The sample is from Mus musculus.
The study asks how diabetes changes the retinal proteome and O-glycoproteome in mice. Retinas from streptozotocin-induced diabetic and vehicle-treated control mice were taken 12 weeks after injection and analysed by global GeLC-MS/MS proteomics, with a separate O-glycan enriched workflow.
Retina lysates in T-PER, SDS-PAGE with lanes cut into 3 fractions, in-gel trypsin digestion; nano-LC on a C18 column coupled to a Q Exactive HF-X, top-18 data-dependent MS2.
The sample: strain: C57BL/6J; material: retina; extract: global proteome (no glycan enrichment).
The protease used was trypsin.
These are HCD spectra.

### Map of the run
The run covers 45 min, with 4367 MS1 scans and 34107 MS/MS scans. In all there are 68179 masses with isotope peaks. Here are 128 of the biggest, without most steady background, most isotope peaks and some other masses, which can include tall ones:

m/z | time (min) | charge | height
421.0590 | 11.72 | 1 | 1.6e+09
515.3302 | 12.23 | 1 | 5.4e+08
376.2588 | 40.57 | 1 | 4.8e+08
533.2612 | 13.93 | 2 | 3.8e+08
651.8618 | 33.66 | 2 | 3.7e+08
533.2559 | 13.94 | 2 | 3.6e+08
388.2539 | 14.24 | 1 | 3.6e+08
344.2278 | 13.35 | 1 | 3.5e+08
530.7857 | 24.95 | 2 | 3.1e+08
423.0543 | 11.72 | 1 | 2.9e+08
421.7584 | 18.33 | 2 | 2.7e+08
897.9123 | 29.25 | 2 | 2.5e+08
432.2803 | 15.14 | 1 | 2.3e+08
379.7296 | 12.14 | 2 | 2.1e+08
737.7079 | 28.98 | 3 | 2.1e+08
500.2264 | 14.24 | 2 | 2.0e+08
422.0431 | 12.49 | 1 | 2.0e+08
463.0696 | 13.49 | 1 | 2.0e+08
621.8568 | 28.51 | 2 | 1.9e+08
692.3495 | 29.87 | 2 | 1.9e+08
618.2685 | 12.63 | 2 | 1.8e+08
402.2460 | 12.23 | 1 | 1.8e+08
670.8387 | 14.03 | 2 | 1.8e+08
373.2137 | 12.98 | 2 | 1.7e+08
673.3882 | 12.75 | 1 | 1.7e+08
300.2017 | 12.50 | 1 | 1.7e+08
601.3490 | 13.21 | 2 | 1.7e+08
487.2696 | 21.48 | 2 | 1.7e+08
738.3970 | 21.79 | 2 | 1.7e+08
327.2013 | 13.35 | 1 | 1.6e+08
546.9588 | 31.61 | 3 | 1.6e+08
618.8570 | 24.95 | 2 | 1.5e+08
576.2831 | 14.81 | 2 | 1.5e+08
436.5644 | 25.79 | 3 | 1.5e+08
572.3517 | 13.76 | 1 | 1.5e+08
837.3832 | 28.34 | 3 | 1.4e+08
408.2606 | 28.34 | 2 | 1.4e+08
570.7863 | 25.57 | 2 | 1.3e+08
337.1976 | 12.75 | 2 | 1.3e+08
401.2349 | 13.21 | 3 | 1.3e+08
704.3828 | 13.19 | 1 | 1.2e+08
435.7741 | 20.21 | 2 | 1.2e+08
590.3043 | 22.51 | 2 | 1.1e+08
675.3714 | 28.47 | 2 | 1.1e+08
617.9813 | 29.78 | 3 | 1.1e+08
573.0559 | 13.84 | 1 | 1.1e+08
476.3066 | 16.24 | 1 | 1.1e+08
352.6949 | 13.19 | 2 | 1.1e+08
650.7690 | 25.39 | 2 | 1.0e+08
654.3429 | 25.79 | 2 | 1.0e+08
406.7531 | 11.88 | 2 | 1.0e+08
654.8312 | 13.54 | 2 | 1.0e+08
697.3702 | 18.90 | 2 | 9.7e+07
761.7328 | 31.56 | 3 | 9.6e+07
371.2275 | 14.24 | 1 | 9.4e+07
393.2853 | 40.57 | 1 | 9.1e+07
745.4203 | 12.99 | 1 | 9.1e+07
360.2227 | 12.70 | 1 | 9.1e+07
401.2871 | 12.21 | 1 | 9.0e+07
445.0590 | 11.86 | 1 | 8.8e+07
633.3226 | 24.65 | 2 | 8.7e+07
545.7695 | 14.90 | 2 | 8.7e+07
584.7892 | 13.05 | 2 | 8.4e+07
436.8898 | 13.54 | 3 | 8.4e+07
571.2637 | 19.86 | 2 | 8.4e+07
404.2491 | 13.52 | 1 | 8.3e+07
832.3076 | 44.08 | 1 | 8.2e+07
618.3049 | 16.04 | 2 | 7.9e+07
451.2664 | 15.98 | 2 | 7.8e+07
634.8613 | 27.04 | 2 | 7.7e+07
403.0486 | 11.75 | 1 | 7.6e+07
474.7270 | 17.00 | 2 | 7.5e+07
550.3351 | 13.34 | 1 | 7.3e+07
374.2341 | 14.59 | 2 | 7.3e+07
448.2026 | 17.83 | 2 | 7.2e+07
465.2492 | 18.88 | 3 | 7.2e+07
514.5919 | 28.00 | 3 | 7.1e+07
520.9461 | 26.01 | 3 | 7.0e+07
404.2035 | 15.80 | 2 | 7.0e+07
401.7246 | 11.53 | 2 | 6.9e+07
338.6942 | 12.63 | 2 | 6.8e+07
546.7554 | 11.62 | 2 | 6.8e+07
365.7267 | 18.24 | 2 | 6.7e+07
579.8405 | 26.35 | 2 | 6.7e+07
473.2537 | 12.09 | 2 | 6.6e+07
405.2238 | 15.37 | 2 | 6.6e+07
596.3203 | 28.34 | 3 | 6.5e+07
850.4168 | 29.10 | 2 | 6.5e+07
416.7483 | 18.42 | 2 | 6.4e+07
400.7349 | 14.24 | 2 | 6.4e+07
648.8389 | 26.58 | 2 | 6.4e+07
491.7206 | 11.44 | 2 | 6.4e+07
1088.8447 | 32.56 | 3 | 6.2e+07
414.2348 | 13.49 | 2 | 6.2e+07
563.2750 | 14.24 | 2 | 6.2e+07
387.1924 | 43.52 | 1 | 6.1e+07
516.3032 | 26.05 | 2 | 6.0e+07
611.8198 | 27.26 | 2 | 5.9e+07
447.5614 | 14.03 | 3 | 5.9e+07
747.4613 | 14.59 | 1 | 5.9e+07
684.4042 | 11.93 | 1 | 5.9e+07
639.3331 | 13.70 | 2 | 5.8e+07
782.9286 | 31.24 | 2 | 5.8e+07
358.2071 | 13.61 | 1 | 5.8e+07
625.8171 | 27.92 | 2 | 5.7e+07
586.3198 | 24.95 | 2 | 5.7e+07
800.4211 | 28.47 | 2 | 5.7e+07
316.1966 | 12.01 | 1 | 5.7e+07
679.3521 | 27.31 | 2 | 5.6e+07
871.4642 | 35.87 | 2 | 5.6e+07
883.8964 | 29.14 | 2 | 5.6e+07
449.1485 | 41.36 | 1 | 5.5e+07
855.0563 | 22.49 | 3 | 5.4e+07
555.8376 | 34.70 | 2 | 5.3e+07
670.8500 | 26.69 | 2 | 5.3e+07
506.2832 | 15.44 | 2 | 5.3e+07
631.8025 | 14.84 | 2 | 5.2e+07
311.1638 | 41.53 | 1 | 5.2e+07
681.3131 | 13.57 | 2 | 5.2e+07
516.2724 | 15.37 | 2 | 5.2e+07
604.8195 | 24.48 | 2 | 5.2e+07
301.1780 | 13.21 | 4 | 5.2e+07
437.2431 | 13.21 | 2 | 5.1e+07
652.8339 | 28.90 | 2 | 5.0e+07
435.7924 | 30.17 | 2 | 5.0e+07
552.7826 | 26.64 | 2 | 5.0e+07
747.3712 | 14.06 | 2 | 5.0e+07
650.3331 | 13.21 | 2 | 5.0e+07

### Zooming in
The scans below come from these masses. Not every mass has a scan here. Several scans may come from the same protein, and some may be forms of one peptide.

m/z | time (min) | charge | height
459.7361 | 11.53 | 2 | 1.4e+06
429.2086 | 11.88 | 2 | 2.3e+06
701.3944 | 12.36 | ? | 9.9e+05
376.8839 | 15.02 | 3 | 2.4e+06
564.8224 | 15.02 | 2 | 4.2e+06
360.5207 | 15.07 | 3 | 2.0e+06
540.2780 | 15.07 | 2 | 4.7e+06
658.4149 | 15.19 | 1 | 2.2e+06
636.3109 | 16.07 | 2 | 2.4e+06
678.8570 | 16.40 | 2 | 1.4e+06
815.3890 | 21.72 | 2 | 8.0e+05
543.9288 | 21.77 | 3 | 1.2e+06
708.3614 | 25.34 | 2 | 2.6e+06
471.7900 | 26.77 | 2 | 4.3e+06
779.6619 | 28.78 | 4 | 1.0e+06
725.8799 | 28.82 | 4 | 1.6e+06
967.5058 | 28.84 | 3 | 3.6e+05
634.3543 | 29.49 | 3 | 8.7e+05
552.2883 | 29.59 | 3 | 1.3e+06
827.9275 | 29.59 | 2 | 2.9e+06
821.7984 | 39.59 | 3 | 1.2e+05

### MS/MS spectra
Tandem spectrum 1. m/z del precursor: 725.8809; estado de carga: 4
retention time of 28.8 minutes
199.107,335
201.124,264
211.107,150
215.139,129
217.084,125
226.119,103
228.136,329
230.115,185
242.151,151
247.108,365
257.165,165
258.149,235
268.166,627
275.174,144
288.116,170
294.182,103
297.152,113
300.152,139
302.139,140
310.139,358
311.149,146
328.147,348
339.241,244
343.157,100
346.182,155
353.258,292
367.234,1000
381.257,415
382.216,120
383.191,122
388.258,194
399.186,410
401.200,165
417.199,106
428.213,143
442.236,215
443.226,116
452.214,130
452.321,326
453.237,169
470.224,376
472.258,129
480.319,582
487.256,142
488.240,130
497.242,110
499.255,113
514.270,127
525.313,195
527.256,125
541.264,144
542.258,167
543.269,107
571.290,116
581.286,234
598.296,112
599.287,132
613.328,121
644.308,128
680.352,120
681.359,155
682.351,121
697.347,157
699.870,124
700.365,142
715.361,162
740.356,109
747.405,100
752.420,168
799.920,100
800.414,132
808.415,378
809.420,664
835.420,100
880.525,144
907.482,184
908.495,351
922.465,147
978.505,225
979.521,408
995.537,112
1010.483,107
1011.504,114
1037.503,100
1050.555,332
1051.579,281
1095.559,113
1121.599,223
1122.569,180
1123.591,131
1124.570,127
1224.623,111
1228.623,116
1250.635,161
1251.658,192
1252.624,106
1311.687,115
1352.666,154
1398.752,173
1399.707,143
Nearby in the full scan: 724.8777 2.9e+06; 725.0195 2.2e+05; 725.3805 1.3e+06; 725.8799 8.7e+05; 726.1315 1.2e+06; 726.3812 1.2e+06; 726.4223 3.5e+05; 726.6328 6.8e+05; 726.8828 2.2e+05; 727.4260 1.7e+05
Ion assignments: 275.174: y2; 388.258: y3; 525.313: y4; 880.525: y7; 294.182: y7^3; 1311.687: y11; 1398.752: y12; 699.870: y12^2; 799.920: y14^2; 922.465: y17^2; 228.136: b2; 715.361: b7; 258.149: y2-NH3; 747.405: y13-H2O^2; 1228.623: y23-NH3^2; 211.107: b2-NH3; 297.152: b3-H2O; 697.347: b7-H2O
Best hit: VQSLTDALTQSSASLSSTQDKNLHLQK
Certainty: 90%
From: Rootletin (Crocc, Q8CJ40)

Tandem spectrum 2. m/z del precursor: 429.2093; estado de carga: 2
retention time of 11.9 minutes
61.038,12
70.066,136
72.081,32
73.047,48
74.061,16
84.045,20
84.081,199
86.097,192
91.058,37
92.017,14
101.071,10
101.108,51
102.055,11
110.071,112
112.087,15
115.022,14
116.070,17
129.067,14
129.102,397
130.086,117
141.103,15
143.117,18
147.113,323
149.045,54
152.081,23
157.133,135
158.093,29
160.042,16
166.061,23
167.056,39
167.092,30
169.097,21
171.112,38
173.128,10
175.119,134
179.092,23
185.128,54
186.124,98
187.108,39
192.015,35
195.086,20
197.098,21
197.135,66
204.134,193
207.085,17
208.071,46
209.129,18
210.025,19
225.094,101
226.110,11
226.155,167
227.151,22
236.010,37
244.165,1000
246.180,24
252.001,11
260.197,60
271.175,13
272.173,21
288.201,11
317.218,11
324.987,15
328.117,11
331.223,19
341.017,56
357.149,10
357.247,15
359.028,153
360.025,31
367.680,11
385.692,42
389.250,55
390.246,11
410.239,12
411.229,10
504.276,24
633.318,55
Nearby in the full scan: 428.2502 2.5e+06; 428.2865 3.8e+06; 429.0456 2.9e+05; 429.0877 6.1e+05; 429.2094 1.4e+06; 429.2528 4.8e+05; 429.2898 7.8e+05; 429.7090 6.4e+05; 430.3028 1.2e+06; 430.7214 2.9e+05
Ion assignments: 175.119: y1; 288.201: y2; 389.250: y3; 504.276: y4; 633.318: y5; 385.692: y6^2; 225.094: b2; 158.093: y1-NH3; 271.175: y2-NH3; 207.085: b2-H2O; 74.061: immonium T; 84.045: immonium E-H2O; 86.097: immonium L/I; 102.055: immonium E; 110.071: immonium H; 112.087: immonium R-NH3
Best hit: SHEDTLR
Certainty: 99%
From: Rootletin (Crocc, Q8CJ40)

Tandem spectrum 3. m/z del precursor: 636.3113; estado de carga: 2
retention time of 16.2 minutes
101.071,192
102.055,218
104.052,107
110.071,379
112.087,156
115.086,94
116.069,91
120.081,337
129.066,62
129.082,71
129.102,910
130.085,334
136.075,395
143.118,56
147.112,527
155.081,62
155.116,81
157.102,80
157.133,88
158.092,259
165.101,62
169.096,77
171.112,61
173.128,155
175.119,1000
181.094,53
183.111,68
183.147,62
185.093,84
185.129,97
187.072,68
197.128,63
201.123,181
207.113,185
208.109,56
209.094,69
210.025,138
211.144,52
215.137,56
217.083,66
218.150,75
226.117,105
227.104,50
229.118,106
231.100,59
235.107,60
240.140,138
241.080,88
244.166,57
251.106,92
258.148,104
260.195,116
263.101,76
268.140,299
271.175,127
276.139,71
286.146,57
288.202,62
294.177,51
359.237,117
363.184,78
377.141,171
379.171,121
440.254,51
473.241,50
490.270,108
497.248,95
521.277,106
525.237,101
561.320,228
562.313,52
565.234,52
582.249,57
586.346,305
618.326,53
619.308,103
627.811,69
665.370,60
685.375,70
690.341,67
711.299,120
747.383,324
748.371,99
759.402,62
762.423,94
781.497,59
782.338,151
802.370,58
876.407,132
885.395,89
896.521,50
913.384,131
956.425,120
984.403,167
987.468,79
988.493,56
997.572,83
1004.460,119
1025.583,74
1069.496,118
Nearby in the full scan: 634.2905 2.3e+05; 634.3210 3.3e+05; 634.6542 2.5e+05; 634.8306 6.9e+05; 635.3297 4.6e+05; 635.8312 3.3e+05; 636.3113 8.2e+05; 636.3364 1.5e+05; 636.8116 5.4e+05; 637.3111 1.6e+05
Ion assignments: 175.119: y1; 288.202: y2; 359.237: y3; 561.320: y5; 747.383: y7; 876.407: y8; 268.140: b2; 525.237: b4; 711.299: b6; 782.338: b7; 913.384: b8; 984.403: b9; 158.092: y1-NH3; 271.175: y2-NH3; 987.468: y9-NH3; 379.171: b3-NH3; 565.234: b5-NH3; 497.248: a4; 956.425: a9; 627.811: precursor-NH3^2; 101.071: immonium Q; 102.055: immonium E; 104.052: immonium M; 112.087: immonium R-NH3
Best hit: [Gln->pyro-Glu]-QRQEGEAMALR
Certainty: 99%
From: Rootletin (Crocc, Q8CJ40)

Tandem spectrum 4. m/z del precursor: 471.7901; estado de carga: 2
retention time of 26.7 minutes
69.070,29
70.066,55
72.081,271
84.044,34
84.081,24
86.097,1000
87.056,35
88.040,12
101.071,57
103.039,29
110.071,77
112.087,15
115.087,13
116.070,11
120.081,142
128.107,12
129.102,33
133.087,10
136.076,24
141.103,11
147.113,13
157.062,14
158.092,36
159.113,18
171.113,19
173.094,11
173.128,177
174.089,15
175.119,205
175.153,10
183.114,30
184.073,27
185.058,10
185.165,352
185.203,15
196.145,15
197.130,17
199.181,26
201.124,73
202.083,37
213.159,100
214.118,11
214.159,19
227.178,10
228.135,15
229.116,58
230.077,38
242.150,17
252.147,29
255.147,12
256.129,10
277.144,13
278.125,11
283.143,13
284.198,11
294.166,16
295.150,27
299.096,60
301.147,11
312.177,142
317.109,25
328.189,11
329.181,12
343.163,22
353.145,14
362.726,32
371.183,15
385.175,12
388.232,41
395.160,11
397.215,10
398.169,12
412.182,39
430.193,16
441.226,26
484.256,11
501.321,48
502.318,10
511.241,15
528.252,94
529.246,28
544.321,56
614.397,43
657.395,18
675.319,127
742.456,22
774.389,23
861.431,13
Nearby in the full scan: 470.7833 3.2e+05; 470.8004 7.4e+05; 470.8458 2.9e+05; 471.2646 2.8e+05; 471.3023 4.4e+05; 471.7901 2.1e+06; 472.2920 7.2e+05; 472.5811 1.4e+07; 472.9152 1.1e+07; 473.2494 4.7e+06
Ion assignments: 175.119: y1; 388.232: y3; 501.321: y4; 614.397: y5; 742.456: y6; 201.124: b2; 329.181: b3; 158.092: y1-NH3; 183.114: b2-H2O; 173.128: a2; 199.181: LI-CO internal; 214.118: NV internal; 227.178: LI internal; 228.135: IN internal; 242.150: LQ internal; 72.081: immonium V; 84.044: immonium Q-NH3; 86.097: immonium L/I; 87.056: immonium N; 101.071: immonium Q; 112.087: immonium R-NH3
Best hit: SLQLINVR
Certainty: 99%
From: Interphotoreceptor matrix proteoglycan 2 (Impg2, Q80XH2)

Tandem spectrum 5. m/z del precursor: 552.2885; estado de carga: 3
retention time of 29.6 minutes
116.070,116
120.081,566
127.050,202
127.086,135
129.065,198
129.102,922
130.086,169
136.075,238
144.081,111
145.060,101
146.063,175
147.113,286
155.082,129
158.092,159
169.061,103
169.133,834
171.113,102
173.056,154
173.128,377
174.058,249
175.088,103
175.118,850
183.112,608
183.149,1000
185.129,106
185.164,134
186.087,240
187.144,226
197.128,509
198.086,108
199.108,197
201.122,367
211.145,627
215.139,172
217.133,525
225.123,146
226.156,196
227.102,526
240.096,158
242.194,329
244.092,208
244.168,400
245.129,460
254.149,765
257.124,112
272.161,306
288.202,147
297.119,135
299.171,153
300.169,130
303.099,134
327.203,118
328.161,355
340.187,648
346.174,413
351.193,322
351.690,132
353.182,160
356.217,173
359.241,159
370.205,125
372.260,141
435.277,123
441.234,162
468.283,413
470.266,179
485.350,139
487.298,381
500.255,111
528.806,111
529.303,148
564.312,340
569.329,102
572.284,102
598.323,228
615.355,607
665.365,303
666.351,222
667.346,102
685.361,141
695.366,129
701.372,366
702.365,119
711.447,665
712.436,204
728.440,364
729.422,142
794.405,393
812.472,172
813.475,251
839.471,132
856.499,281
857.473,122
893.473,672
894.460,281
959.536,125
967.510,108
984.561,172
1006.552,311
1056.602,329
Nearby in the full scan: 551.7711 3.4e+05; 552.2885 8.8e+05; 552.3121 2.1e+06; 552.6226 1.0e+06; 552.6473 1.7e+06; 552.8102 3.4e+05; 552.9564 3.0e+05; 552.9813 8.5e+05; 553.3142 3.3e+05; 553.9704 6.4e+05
Ion assignments: 175.118: y1; 288.202: y2; 359.241: y3; 487.298: y4; 615.355: y5; 728.440: y6; 856.499: y7; 984.561: y8; 173.056: b2; 244.092: b3; 158.092: y1-NH3; 839.471: y7-NH3; 145.060: a2
Best hit: GDAEGQLQQLQQALR
Certainty: 99%
From: Rootletin (Crocc, Q8CJ40)
Further peaks fit a co-eluting peptide: LSAMPVPFTPELKPK (3+, m/z 552.31): 147.113: y1; 201.122: b2; 272.161: b3; 372.260: y3; 500.255: b5; 1056.602: y9

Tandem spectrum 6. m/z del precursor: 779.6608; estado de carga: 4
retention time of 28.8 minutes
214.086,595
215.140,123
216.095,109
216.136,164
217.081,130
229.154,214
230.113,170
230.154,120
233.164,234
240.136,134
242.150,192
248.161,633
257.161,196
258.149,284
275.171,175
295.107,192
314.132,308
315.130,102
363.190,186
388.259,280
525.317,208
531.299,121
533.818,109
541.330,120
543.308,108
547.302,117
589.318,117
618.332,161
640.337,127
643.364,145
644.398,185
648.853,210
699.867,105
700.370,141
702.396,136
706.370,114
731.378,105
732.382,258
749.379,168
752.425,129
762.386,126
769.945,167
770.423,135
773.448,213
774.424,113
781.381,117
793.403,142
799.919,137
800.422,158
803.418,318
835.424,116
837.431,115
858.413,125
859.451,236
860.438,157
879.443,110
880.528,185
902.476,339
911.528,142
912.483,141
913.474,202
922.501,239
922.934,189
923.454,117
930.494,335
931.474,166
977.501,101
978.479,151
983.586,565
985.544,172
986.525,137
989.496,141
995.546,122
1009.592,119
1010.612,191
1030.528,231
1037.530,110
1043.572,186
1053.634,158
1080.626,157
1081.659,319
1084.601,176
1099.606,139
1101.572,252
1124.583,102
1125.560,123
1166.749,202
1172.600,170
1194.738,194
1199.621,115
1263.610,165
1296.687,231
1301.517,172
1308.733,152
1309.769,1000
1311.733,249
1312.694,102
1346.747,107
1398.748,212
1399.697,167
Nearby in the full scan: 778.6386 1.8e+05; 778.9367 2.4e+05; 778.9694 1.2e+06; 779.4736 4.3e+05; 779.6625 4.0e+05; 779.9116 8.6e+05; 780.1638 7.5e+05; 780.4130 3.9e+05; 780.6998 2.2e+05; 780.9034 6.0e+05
Relative to scan 1, this peptide measures about 215.12 Da heavier. Shared peaks include scan 1's y2, y3, y4, y7, y12, y12^2 and y14^2. Moved by the same mass: that scan's b7 to 930.494 (b9 here).
Ion assignments: 275.171: y2; 388.259: y3; 525.317: y4; 880.528: y7; 995.546: y8; 1398.748: y12; 699.867: y12^2; 799.919: y14^2; 986.525: y18^2; 216.136: b2; 859.451: b8; 930.494: b9; 1043.572: b10; 257.161: y2-H2O; 258.149: y2-NH3; 977.501: y18-H2O^2; 912.483: b9-H2O; 913.474: b9-NH3; 700.370: y12^2+i; 800.422: y14^2+i
Best hit: SKVQSLTDALTQSSASLSSTQDKNLHLQK
Certainty: 90%
From: Rootletin (Crocc, Q8CJ40)

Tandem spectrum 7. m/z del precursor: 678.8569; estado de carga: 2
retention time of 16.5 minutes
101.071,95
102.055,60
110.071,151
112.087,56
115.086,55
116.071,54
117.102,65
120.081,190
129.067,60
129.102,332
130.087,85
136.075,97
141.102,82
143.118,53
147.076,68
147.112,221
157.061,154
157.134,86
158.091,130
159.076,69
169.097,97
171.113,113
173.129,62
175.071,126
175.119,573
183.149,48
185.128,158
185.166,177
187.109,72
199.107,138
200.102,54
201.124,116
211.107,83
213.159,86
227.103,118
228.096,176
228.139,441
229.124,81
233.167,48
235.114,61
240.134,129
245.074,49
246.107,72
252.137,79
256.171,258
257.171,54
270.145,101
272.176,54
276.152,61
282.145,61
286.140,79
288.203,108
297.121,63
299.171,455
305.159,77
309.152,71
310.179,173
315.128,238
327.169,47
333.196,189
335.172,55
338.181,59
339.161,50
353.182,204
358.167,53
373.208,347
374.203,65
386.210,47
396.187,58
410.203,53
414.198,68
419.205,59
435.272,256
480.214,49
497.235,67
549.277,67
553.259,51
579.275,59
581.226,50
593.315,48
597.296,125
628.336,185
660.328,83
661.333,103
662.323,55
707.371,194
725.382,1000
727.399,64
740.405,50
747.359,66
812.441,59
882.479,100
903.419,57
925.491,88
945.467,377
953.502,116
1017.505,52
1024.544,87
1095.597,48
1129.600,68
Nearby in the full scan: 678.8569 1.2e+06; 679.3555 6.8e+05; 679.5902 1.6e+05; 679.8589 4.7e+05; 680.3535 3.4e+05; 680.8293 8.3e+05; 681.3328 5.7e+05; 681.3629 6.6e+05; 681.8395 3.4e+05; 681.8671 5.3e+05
Ion assignments: 147.112: y1; 276.152: y2; 373.208: y3; 628.336: y6; 725.382: y7; 925.491: y9; 175.071: b2; 246.107: b3; 129.102: y1-H2O; 130.087: y1-NH3; 707.371: y7-H2O; 157.061: b2-H2O; 228.096: b3-H2O; 315.128: b4-H2O; 414.198: b5-H2O; 147.076: a2; 353.182: PPGT internal; 579.275: PPGTPE internal; 102.055: immonium E
Best hit: SSASVSLPPGTPEK
Certainty: 99%
From: Rootletin (Crocc, Q8CJ40)

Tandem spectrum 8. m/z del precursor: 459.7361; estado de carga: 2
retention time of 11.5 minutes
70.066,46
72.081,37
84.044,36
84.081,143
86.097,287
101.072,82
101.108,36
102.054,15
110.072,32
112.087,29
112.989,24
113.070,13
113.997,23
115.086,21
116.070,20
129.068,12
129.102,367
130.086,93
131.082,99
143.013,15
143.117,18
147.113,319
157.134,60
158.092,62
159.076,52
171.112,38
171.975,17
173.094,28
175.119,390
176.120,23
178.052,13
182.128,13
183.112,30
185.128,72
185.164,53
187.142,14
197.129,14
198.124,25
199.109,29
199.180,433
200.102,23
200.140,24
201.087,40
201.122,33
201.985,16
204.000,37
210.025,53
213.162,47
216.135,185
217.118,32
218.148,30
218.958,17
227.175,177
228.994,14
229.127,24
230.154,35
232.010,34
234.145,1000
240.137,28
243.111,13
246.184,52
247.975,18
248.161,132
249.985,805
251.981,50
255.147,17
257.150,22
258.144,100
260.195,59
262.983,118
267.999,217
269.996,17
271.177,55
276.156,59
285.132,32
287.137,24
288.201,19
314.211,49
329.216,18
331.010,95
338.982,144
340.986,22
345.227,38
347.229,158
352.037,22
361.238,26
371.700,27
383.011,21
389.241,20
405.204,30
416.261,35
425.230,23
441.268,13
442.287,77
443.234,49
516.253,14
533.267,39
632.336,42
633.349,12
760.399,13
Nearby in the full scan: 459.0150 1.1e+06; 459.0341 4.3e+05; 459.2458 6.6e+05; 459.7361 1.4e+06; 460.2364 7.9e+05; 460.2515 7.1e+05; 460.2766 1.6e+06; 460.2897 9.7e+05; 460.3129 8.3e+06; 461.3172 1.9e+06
Ion assignments: 175.119: y1; 405.204: y3; 533.267: y4; 632.336: y5; 760.399: y6; 159.076: b2; 287.137: b3; 158.092: y1-NH3; 371.700: y6-H2O^2; 131.082: a2; 72.081: immonium V; 84.044: immonium E-H2O; 101.072: immonium Q; 102.054: immonium E; 112.087: immonium R-NH3; 176.120: y1+i
Best hit: SAQVQTER
Certainty: 90%
From: Rootletin (Crocc, Q8CJ40)

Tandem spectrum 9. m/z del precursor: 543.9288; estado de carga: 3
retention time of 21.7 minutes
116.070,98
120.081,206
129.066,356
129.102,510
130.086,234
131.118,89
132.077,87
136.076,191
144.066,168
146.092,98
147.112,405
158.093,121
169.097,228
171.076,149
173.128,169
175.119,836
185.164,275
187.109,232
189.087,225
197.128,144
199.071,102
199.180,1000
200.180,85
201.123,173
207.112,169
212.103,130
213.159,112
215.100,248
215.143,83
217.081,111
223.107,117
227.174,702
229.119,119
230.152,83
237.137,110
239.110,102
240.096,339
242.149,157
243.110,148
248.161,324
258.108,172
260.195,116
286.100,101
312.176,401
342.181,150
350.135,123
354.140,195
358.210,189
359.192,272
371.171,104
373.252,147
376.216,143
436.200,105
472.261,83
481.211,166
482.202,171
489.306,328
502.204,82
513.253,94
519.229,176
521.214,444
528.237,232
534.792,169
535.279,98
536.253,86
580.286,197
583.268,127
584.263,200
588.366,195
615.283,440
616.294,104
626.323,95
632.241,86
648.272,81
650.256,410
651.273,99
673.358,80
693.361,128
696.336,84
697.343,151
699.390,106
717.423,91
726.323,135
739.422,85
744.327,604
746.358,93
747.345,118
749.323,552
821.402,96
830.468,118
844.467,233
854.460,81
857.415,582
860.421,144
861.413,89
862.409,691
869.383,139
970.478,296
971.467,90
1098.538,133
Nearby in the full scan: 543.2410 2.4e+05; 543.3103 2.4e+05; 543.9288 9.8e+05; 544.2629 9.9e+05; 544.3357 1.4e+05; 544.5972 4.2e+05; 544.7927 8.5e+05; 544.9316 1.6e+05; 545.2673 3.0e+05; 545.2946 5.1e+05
Ion assignments: 175.119: y1; 312.176: y2; 615.283: y5; 744.327: y6; 857.415: y7; 970.478: y8; 1098.538: y9; 215.100: b2; 158.093: y1-NH3; 726.323: y6-H2O; 187.109: a2
Best hit: VDSTEQIIESSEHR
Certainty: 99%
From: Interphotoreceptor matrix proteoglycan 2 (Impg2, Q80XH2)

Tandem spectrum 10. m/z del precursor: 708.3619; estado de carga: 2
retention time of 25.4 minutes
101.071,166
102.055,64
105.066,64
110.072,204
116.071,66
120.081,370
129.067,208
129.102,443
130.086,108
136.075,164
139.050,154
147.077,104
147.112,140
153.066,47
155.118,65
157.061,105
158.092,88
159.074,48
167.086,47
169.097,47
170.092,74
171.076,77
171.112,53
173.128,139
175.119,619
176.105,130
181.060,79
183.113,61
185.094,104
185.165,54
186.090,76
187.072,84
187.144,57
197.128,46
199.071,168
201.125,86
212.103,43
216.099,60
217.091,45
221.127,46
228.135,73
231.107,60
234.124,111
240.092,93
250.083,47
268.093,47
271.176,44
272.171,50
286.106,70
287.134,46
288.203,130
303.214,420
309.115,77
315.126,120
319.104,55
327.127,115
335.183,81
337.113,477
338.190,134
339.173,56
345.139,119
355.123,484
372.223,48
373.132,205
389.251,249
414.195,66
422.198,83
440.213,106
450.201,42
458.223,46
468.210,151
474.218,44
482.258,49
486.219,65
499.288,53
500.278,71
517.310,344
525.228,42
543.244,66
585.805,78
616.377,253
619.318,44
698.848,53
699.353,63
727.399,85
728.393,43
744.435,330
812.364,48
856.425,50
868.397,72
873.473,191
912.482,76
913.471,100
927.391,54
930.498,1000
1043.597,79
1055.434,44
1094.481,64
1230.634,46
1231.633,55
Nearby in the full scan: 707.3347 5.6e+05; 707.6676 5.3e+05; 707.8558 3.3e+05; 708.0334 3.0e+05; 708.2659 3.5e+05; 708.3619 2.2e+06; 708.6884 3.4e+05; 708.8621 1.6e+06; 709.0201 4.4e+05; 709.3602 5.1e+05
Ion assignments: 175.119: y1; 288.203: y2; 389.251: y3; 517.310: y4; 616.377: y5; 744.435: y6; 873.473: y7; 930.498: y8; 199.071: b2; 286.106: b3; 373.132: b4; 486.219: b5; 543.244: b6; 158.092: y1-NH3; 271.176: y2-NH3; 372.223: y3-NH3; 500.278: y4-NH3; 912.482: y8-H2O; 913.471: y8-NH3; 181.060: b2-H2O; 268.093: b3-H2O; 355.123: b4-H2O; 468.210: b5-H2O; 525.228: b6-H2O; 171.076: a2; 345.139: a4; 458.223: a5; 699.353: precursor-H2O^2; 171.112: LG internal; 173.128: SL-CO internal; 183.113: SL-H2O internal; 187.072: GE internal; 201.125: SL internal; 228.135: QV internal; 414.195: GEQV internal; 101.071: immonium Q; 102.055: immonium E
Best hit: [Gln->pyro-Glu]-QSSSLGEQVQTLR
Certainty: 99%
From: Rootletin (Crocc, Q8CJ40)

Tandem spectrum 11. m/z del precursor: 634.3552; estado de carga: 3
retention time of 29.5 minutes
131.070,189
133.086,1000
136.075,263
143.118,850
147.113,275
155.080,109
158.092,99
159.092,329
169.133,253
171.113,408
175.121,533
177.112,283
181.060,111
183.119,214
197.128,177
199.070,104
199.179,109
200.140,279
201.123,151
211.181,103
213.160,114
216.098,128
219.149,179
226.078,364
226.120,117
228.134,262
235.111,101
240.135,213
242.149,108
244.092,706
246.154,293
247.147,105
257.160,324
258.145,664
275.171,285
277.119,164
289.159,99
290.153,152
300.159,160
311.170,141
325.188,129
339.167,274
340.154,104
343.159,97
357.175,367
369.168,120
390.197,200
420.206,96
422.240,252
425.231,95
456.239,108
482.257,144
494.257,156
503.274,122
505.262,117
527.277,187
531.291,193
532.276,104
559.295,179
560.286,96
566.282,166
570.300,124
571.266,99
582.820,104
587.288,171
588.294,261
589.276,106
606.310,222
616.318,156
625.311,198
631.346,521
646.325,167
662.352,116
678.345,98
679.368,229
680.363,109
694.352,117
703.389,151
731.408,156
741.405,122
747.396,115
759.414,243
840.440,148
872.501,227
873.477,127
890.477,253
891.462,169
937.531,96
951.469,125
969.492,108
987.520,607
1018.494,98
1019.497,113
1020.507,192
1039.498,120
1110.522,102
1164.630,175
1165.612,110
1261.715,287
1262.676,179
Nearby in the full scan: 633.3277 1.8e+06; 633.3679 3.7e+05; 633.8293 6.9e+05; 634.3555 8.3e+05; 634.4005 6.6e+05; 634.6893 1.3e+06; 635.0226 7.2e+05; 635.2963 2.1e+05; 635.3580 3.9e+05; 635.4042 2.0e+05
Ion assignments: 147.113: y1; 275.171: y2; 390.197: y3; 503.274: y4; 703.389: y6; 1164.630: y10; 582.820: y10^2; 1261.715: y11; 631.346: y11^2; 171.113: b2; 300.159: b3; 527.277: b5; 257.160: y2-H2O; 258.145: y2-NH3; 679.368: y12-NH3^2; 143.118: a2; 325.188: PVQ internal; 339.167: ENL-H2O internal; 343.159: VEN internal; 357.175: ENL internal; 422.240: PPVQ internal; 559.295: PPVQH internal; 646.325: PPVQHS internal
Best hit: AVENLIPPVQHSLLDQK
Certainty: 99%
From: WD repeat-containing protein 7 (Wdr7, Q920I9)

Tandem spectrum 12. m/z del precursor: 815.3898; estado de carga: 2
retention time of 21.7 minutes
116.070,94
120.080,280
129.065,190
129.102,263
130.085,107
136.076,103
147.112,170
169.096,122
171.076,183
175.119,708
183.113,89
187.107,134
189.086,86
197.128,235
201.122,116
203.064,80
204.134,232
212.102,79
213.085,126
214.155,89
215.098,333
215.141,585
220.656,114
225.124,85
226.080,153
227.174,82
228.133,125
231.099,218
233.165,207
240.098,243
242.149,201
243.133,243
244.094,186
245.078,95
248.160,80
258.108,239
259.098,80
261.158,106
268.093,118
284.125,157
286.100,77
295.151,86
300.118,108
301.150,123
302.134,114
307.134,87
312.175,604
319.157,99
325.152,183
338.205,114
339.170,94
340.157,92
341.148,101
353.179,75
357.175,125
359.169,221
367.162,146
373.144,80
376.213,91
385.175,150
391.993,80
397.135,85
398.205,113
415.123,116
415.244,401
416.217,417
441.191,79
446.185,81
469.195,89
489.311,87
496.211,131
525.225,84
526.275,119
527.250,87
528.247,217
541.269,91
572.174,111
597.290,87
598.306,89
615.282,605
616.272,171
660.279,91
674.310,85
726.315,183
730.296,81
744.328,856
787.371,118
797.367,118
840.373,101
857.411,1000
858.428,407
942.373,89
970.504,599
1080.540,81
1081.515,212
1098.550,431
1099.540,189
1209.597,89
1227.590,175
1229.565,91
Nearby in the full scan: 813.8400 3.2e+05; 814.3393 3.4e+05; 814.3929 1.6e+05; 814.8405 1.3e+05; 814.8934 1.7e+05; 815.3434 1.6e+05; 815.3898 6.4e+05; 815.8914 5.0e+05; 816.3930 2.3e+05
The same neutral mass as scan 9, at another charge and at about the same time. Shared peaks include that scan's y1, y2, y5, y6, y7 and y9.
Ion assignments: 175.119: y1; 312.175: y2; 528.247: y4; 615.282: y5; 744.328: y6; 857.411: y7; 970.504: y8; 1098.550: y9; 1227.590: y10; 302.134: b3; 660.279: b6; 295.151: y2-NH3; 726.315: y6-H2O; 840.373: y7-NH3; 1080.540: y9-H2O; 1081.515: y9-NH3; 541.269: y9-NH3^2; 1209.597: y10-H2O; 284.125: b3-H2O; 385.175: b4-H2O; 187.107: a2; 446.185: STEQ internal
Best hit: VDSTEQIIESSEHR
Certainty: 99%
From: Interphotoreceptor matrix proteoglycan 2 (Impg2, Q80XH2)

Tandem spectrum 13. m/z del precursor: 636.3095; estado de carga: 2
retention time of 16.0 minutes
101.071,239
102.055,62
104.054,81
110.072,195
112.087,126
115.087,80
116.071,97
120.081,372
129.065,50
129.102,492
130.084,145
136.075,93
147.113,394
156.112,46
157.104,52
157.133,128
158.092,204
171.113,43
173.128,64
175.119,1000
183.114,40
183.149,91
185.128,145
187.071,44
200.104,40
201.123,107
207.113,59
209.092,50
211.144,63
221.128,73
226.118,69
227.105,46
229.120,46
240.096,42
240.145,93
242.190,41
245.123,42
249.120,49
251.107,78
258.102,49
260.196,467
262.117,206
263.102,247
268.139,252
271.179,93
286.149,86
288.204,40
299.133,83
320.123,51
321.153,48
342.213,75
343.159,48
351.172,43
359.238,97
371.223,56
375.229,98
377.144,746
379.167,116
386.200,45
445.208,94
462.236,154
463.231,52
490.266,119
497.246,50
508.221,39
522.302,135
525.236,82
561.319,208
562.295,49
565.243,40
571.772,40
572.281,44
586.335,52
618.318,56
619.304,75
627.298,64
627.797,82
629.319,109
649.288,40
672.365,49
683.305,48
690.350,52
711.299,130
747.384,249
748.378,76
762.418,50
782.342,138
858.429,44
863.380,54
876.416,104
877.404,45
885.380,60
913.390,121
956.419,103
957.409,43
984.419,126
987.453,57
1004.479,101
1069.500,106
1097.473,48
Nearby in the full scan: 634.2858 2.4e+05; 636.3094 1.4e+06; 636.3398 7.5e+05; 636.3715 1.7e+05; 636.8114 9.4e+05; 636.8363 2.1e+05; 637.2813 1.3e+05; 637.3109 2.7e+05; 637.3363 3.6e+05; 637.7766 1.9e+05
Same precursor as scan 3 and at about the same time. The peaks in common include scan 3's b8, b9, y1, y2, y3, y5, y7 and y8.
Ion assignments: 175.119: y1; 288.204: y2; 359.238: y3; 561.319: y5; 690.350: y6; 747.384: y7; 876.416: y8; 1004.479: y9; 268.139: b2; 525.236: b4; 711.299: b6; 782.342: b7; 913.390: b8; 984.419: b9; 158.092: y1-NH3; 271.179: y2-NH3; 342.213: y3-NH3; 858.429: y8-H2O; 987.453: y9-NH3; 572.281: y10-NH3^2; 379.167: b3-NH3; 508.221: b4-NH3; 565.243: b5-NH3; 240.145: a2; 497.246: a4; 683.305: a6; 885.380: a8; 956.419: a9; 627.298: precursor-H2O^2; 627.797: precursor-NH3^2; 101.071: immonium Q; 102.055: immonium E; 104.054: immonium M; 112.087: immonium R-NH3
Best hit: [Gln->pyro-Glu]-QRQEGEAMALR
Certainty: 99%
From: Rootletin (Crocc, Q8CJ40)

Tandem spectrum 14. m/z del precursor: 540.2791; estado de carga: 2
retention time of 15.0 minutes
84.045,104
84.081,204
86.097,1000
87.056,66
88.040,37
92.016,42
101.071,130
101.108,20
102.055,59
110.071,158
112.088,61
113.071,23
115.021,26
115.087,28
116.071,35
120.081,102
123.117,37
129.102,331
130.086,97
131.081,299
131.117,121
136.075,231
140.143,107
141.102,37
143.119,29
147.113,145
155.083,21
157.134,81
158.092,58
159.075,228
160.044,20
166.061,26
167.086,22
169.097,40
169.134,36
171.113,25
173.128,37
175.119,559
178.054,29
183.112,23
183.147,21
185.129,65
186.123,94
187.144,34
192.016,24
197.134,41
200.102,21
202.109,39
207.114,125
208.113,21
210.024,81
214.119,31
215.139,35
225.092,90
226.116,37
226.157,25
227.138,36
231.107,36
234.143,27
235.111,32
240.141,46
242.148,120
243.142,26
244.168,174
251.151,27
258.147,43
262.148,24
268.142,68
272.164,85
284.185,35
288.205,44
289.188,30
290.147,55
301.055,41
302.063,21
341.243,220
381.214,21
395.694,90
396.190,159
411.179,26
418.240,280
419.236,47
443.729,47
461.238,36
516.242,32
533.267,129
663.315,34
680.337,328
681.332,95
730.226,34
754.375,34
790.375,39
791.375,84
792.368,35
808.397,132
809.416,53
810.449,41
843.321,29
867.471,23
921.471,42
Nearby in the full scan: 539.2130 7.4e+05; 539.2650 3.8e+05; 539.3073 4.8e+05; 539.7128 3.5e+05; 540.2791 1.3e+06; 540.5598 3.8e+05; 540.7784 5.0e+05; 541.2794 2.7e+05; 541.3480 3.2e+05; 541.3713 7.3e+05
Ion assignments: 175.119: y1; 290.147: y2; 418.240: y3; 533.267: y4; 680.337: y5; 808.397: y6; 921.471: y7; 461.238: y7^2; 159.075: b2; 272.164: b3; 158.092: y1-NH3; 516.242: y4-NH3; 663.315: y5-NH3; 790.375: y6-H2O; 791.375: y6-NH3; 395.694: y6-H2O^2; 396.190: y6-NH3^2; 131.081: a2; 244.168: a3; 157.134: AL-CO internal; 185.129: AL internal; 242.148: LQ internal; 84.045: immonium Q-NH3; 84.081: immonium K-NH3; 86.097: immonium L/I; 88.040: immonium D; 101.071: immonium Q; 101.108: immonium K; 112.088: immonium R-NH3; 120.081: immonium F
Best hit: SALQFDKDR
Certainty: 99%
From: Rootletin (Crocc, Q8CJ40)

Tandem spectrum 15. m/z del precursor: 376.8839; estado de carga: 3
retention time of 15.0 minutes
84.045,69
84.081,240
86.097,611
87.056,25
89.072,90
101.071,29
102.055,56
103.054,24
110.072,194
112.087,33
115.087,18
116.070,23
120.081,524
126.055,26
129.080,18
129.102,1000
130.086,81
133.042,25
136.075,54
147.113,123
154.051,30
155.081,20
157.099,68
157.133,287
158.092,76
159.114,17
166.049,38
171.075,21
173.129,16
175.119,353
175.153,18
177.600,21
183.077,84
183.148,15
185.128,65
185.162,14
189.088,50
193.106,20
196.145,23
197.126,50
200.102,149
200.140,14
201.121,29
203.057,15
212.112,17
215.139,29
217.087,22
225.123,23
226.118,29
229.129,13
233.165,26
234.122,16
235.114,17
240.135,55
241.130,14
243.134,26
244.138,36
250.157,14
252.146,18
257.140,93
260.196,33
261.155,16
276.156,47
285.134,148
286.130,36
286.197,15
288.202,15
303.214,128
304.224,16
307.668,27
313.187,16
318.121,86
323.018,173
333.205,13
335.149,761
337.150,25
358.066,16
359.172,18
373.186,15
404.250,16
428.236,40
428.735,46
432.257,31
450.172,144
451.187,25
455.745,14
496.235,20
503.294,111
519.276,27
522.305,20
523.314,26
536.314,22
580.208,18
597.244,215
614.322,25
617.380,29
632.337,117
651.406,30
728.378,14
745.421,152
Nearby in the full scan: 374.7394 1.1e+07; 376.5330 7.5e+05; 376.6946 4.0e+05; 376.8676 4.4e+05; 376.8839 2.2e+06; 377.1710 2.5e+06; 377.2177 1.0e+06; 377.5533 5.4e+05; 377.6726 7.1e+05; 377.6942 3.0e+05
Ion assignments: 175.119: y1; 303.214: y2; 432.257: y3; 503.294: y4; 632.337: y5; 745.421: y6; 185.128: b2; 158.092: y1-NH3; 614.322: y5-H2O; 307.668: y5-H2O^2; 428.236: y7-H2O^2; 157.133: a2; 313.187: LAQ internal; 84.045: immonium E-H2O; 84.081: immonium K-NH3; 86.097: immonium L/I; 101.071: immonium Q; 102.055: immonium E; 112.087: immonium R-NH3
Best hit: ALAQLEAEKR
Certainty: 99%
From: Rootletin (Crocc, Q8CJ40)

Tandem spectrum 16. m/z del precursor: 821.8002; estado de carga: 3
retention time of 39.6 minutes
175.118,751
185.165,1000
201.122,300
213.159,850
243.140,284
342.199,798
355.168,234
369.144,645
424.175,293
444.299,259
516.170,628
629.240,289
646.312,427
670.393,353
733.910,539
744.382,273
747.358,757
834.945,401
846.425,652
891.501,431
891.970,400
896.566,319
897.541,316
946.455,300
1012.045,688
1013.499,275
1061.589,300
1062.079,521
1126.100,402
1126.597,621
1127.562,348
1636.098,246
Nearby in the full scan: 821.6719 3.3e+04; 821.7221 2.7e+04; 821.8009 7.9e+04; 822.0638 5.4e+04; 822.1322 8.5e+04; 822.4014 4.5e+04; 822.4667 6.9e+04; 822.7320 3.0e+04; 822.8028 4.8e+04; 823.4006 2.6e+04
Ion assignments: 175.118: y1; 444.299: y4; 670.393: y6; 896.566: y8; 1126.597: y10; 733.910: y13^2; 834.945: y15^2; 891.501: y16^2; 1012.045: y18^2; 1061.589: y19^2; 1126.100: y20^2; 213.159: b2; 342.199: b3; 185.165: a2; 201.122: LS internal
Best hit: VLEVLQLSDALRDDILPELGVR
Certainty: 99%
From: Cysteine--tRNA ligase, cytoplasmic (Cars1, Q9ER72)

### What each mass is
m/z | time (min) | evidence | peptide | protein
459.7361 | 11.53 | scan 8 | SAQVQTER | Crocc
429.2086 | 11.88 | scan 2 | SHEDTLR | Crocc
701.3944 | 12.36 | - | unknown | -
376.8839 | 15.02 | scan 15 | ALAQLEAEKR | Crocc
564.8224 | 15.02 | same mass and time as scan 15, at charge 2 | ALAQLEAEKR | Crocc
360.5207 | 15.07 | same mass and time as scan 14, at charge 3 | SALQFDKDR | Crocc
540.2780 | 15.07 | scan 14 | SALQFDKDR | Crocc
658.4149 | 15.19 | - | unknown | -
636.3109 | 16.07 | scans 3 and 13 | [Gln->pyro-Glu]-QRQEGEAMALR | Crocc
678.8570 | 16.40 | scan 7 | SSASVSLPPGTPEK | Crocc
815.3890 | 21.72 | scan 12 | VDSTEQIIESSEHR | Impg2
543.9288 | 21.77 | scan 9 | VDSTEQIIESSEHR | Impg2
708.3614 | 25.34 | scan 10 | [Gln->pyro-Glu]-QSSSLGEQVQTLR | Crocc
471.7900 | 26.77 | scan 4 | SLQLINVR | Impg2
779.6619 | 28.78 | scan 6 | SKVQSLTDALTQSSASLSSTQDKNLHLQK | Crocc
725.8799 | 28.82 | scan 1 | VQSLTDALTQSSASLSSTQDKNLHLQK | Crocc
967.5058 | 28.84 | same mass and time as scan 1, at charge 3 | VQSLTDALTQSSASLSSTQDKNLHLQK | Crocc
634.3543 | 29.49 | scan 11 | AVENLIPPVQHSLLDQK | Wdr7
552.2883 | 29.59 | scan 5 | GDAEGQLQQLQQALR | Crocc
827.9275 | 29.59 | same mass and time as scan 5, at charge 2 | GDAEGQLQQLQQALR | Crocc
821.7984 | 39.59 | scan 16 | VLEVLQLSDALRDDILPELGVR | Cars1

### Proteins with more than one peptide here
- Scans 1, 2, 3, 5, 6, 7, 8, 10, 13, 14 and 15: 10 peptides of Rootletin (Crocc, Q8CJ40). These scans cover residues 1719-1747, 1776-1788, 1799-1824, 1846-1855, 1860-1868, 1885-1891, 1955-1962 and 1996-2009 of its 2009 residues.
- Scans 4, 9 and 12: 2 peptides of Interphotoreceptor matrix proteoglycan 2 (Impg2, Q80XH2). These scans cover residues 375-382 and 661-674 of its 1243 residues.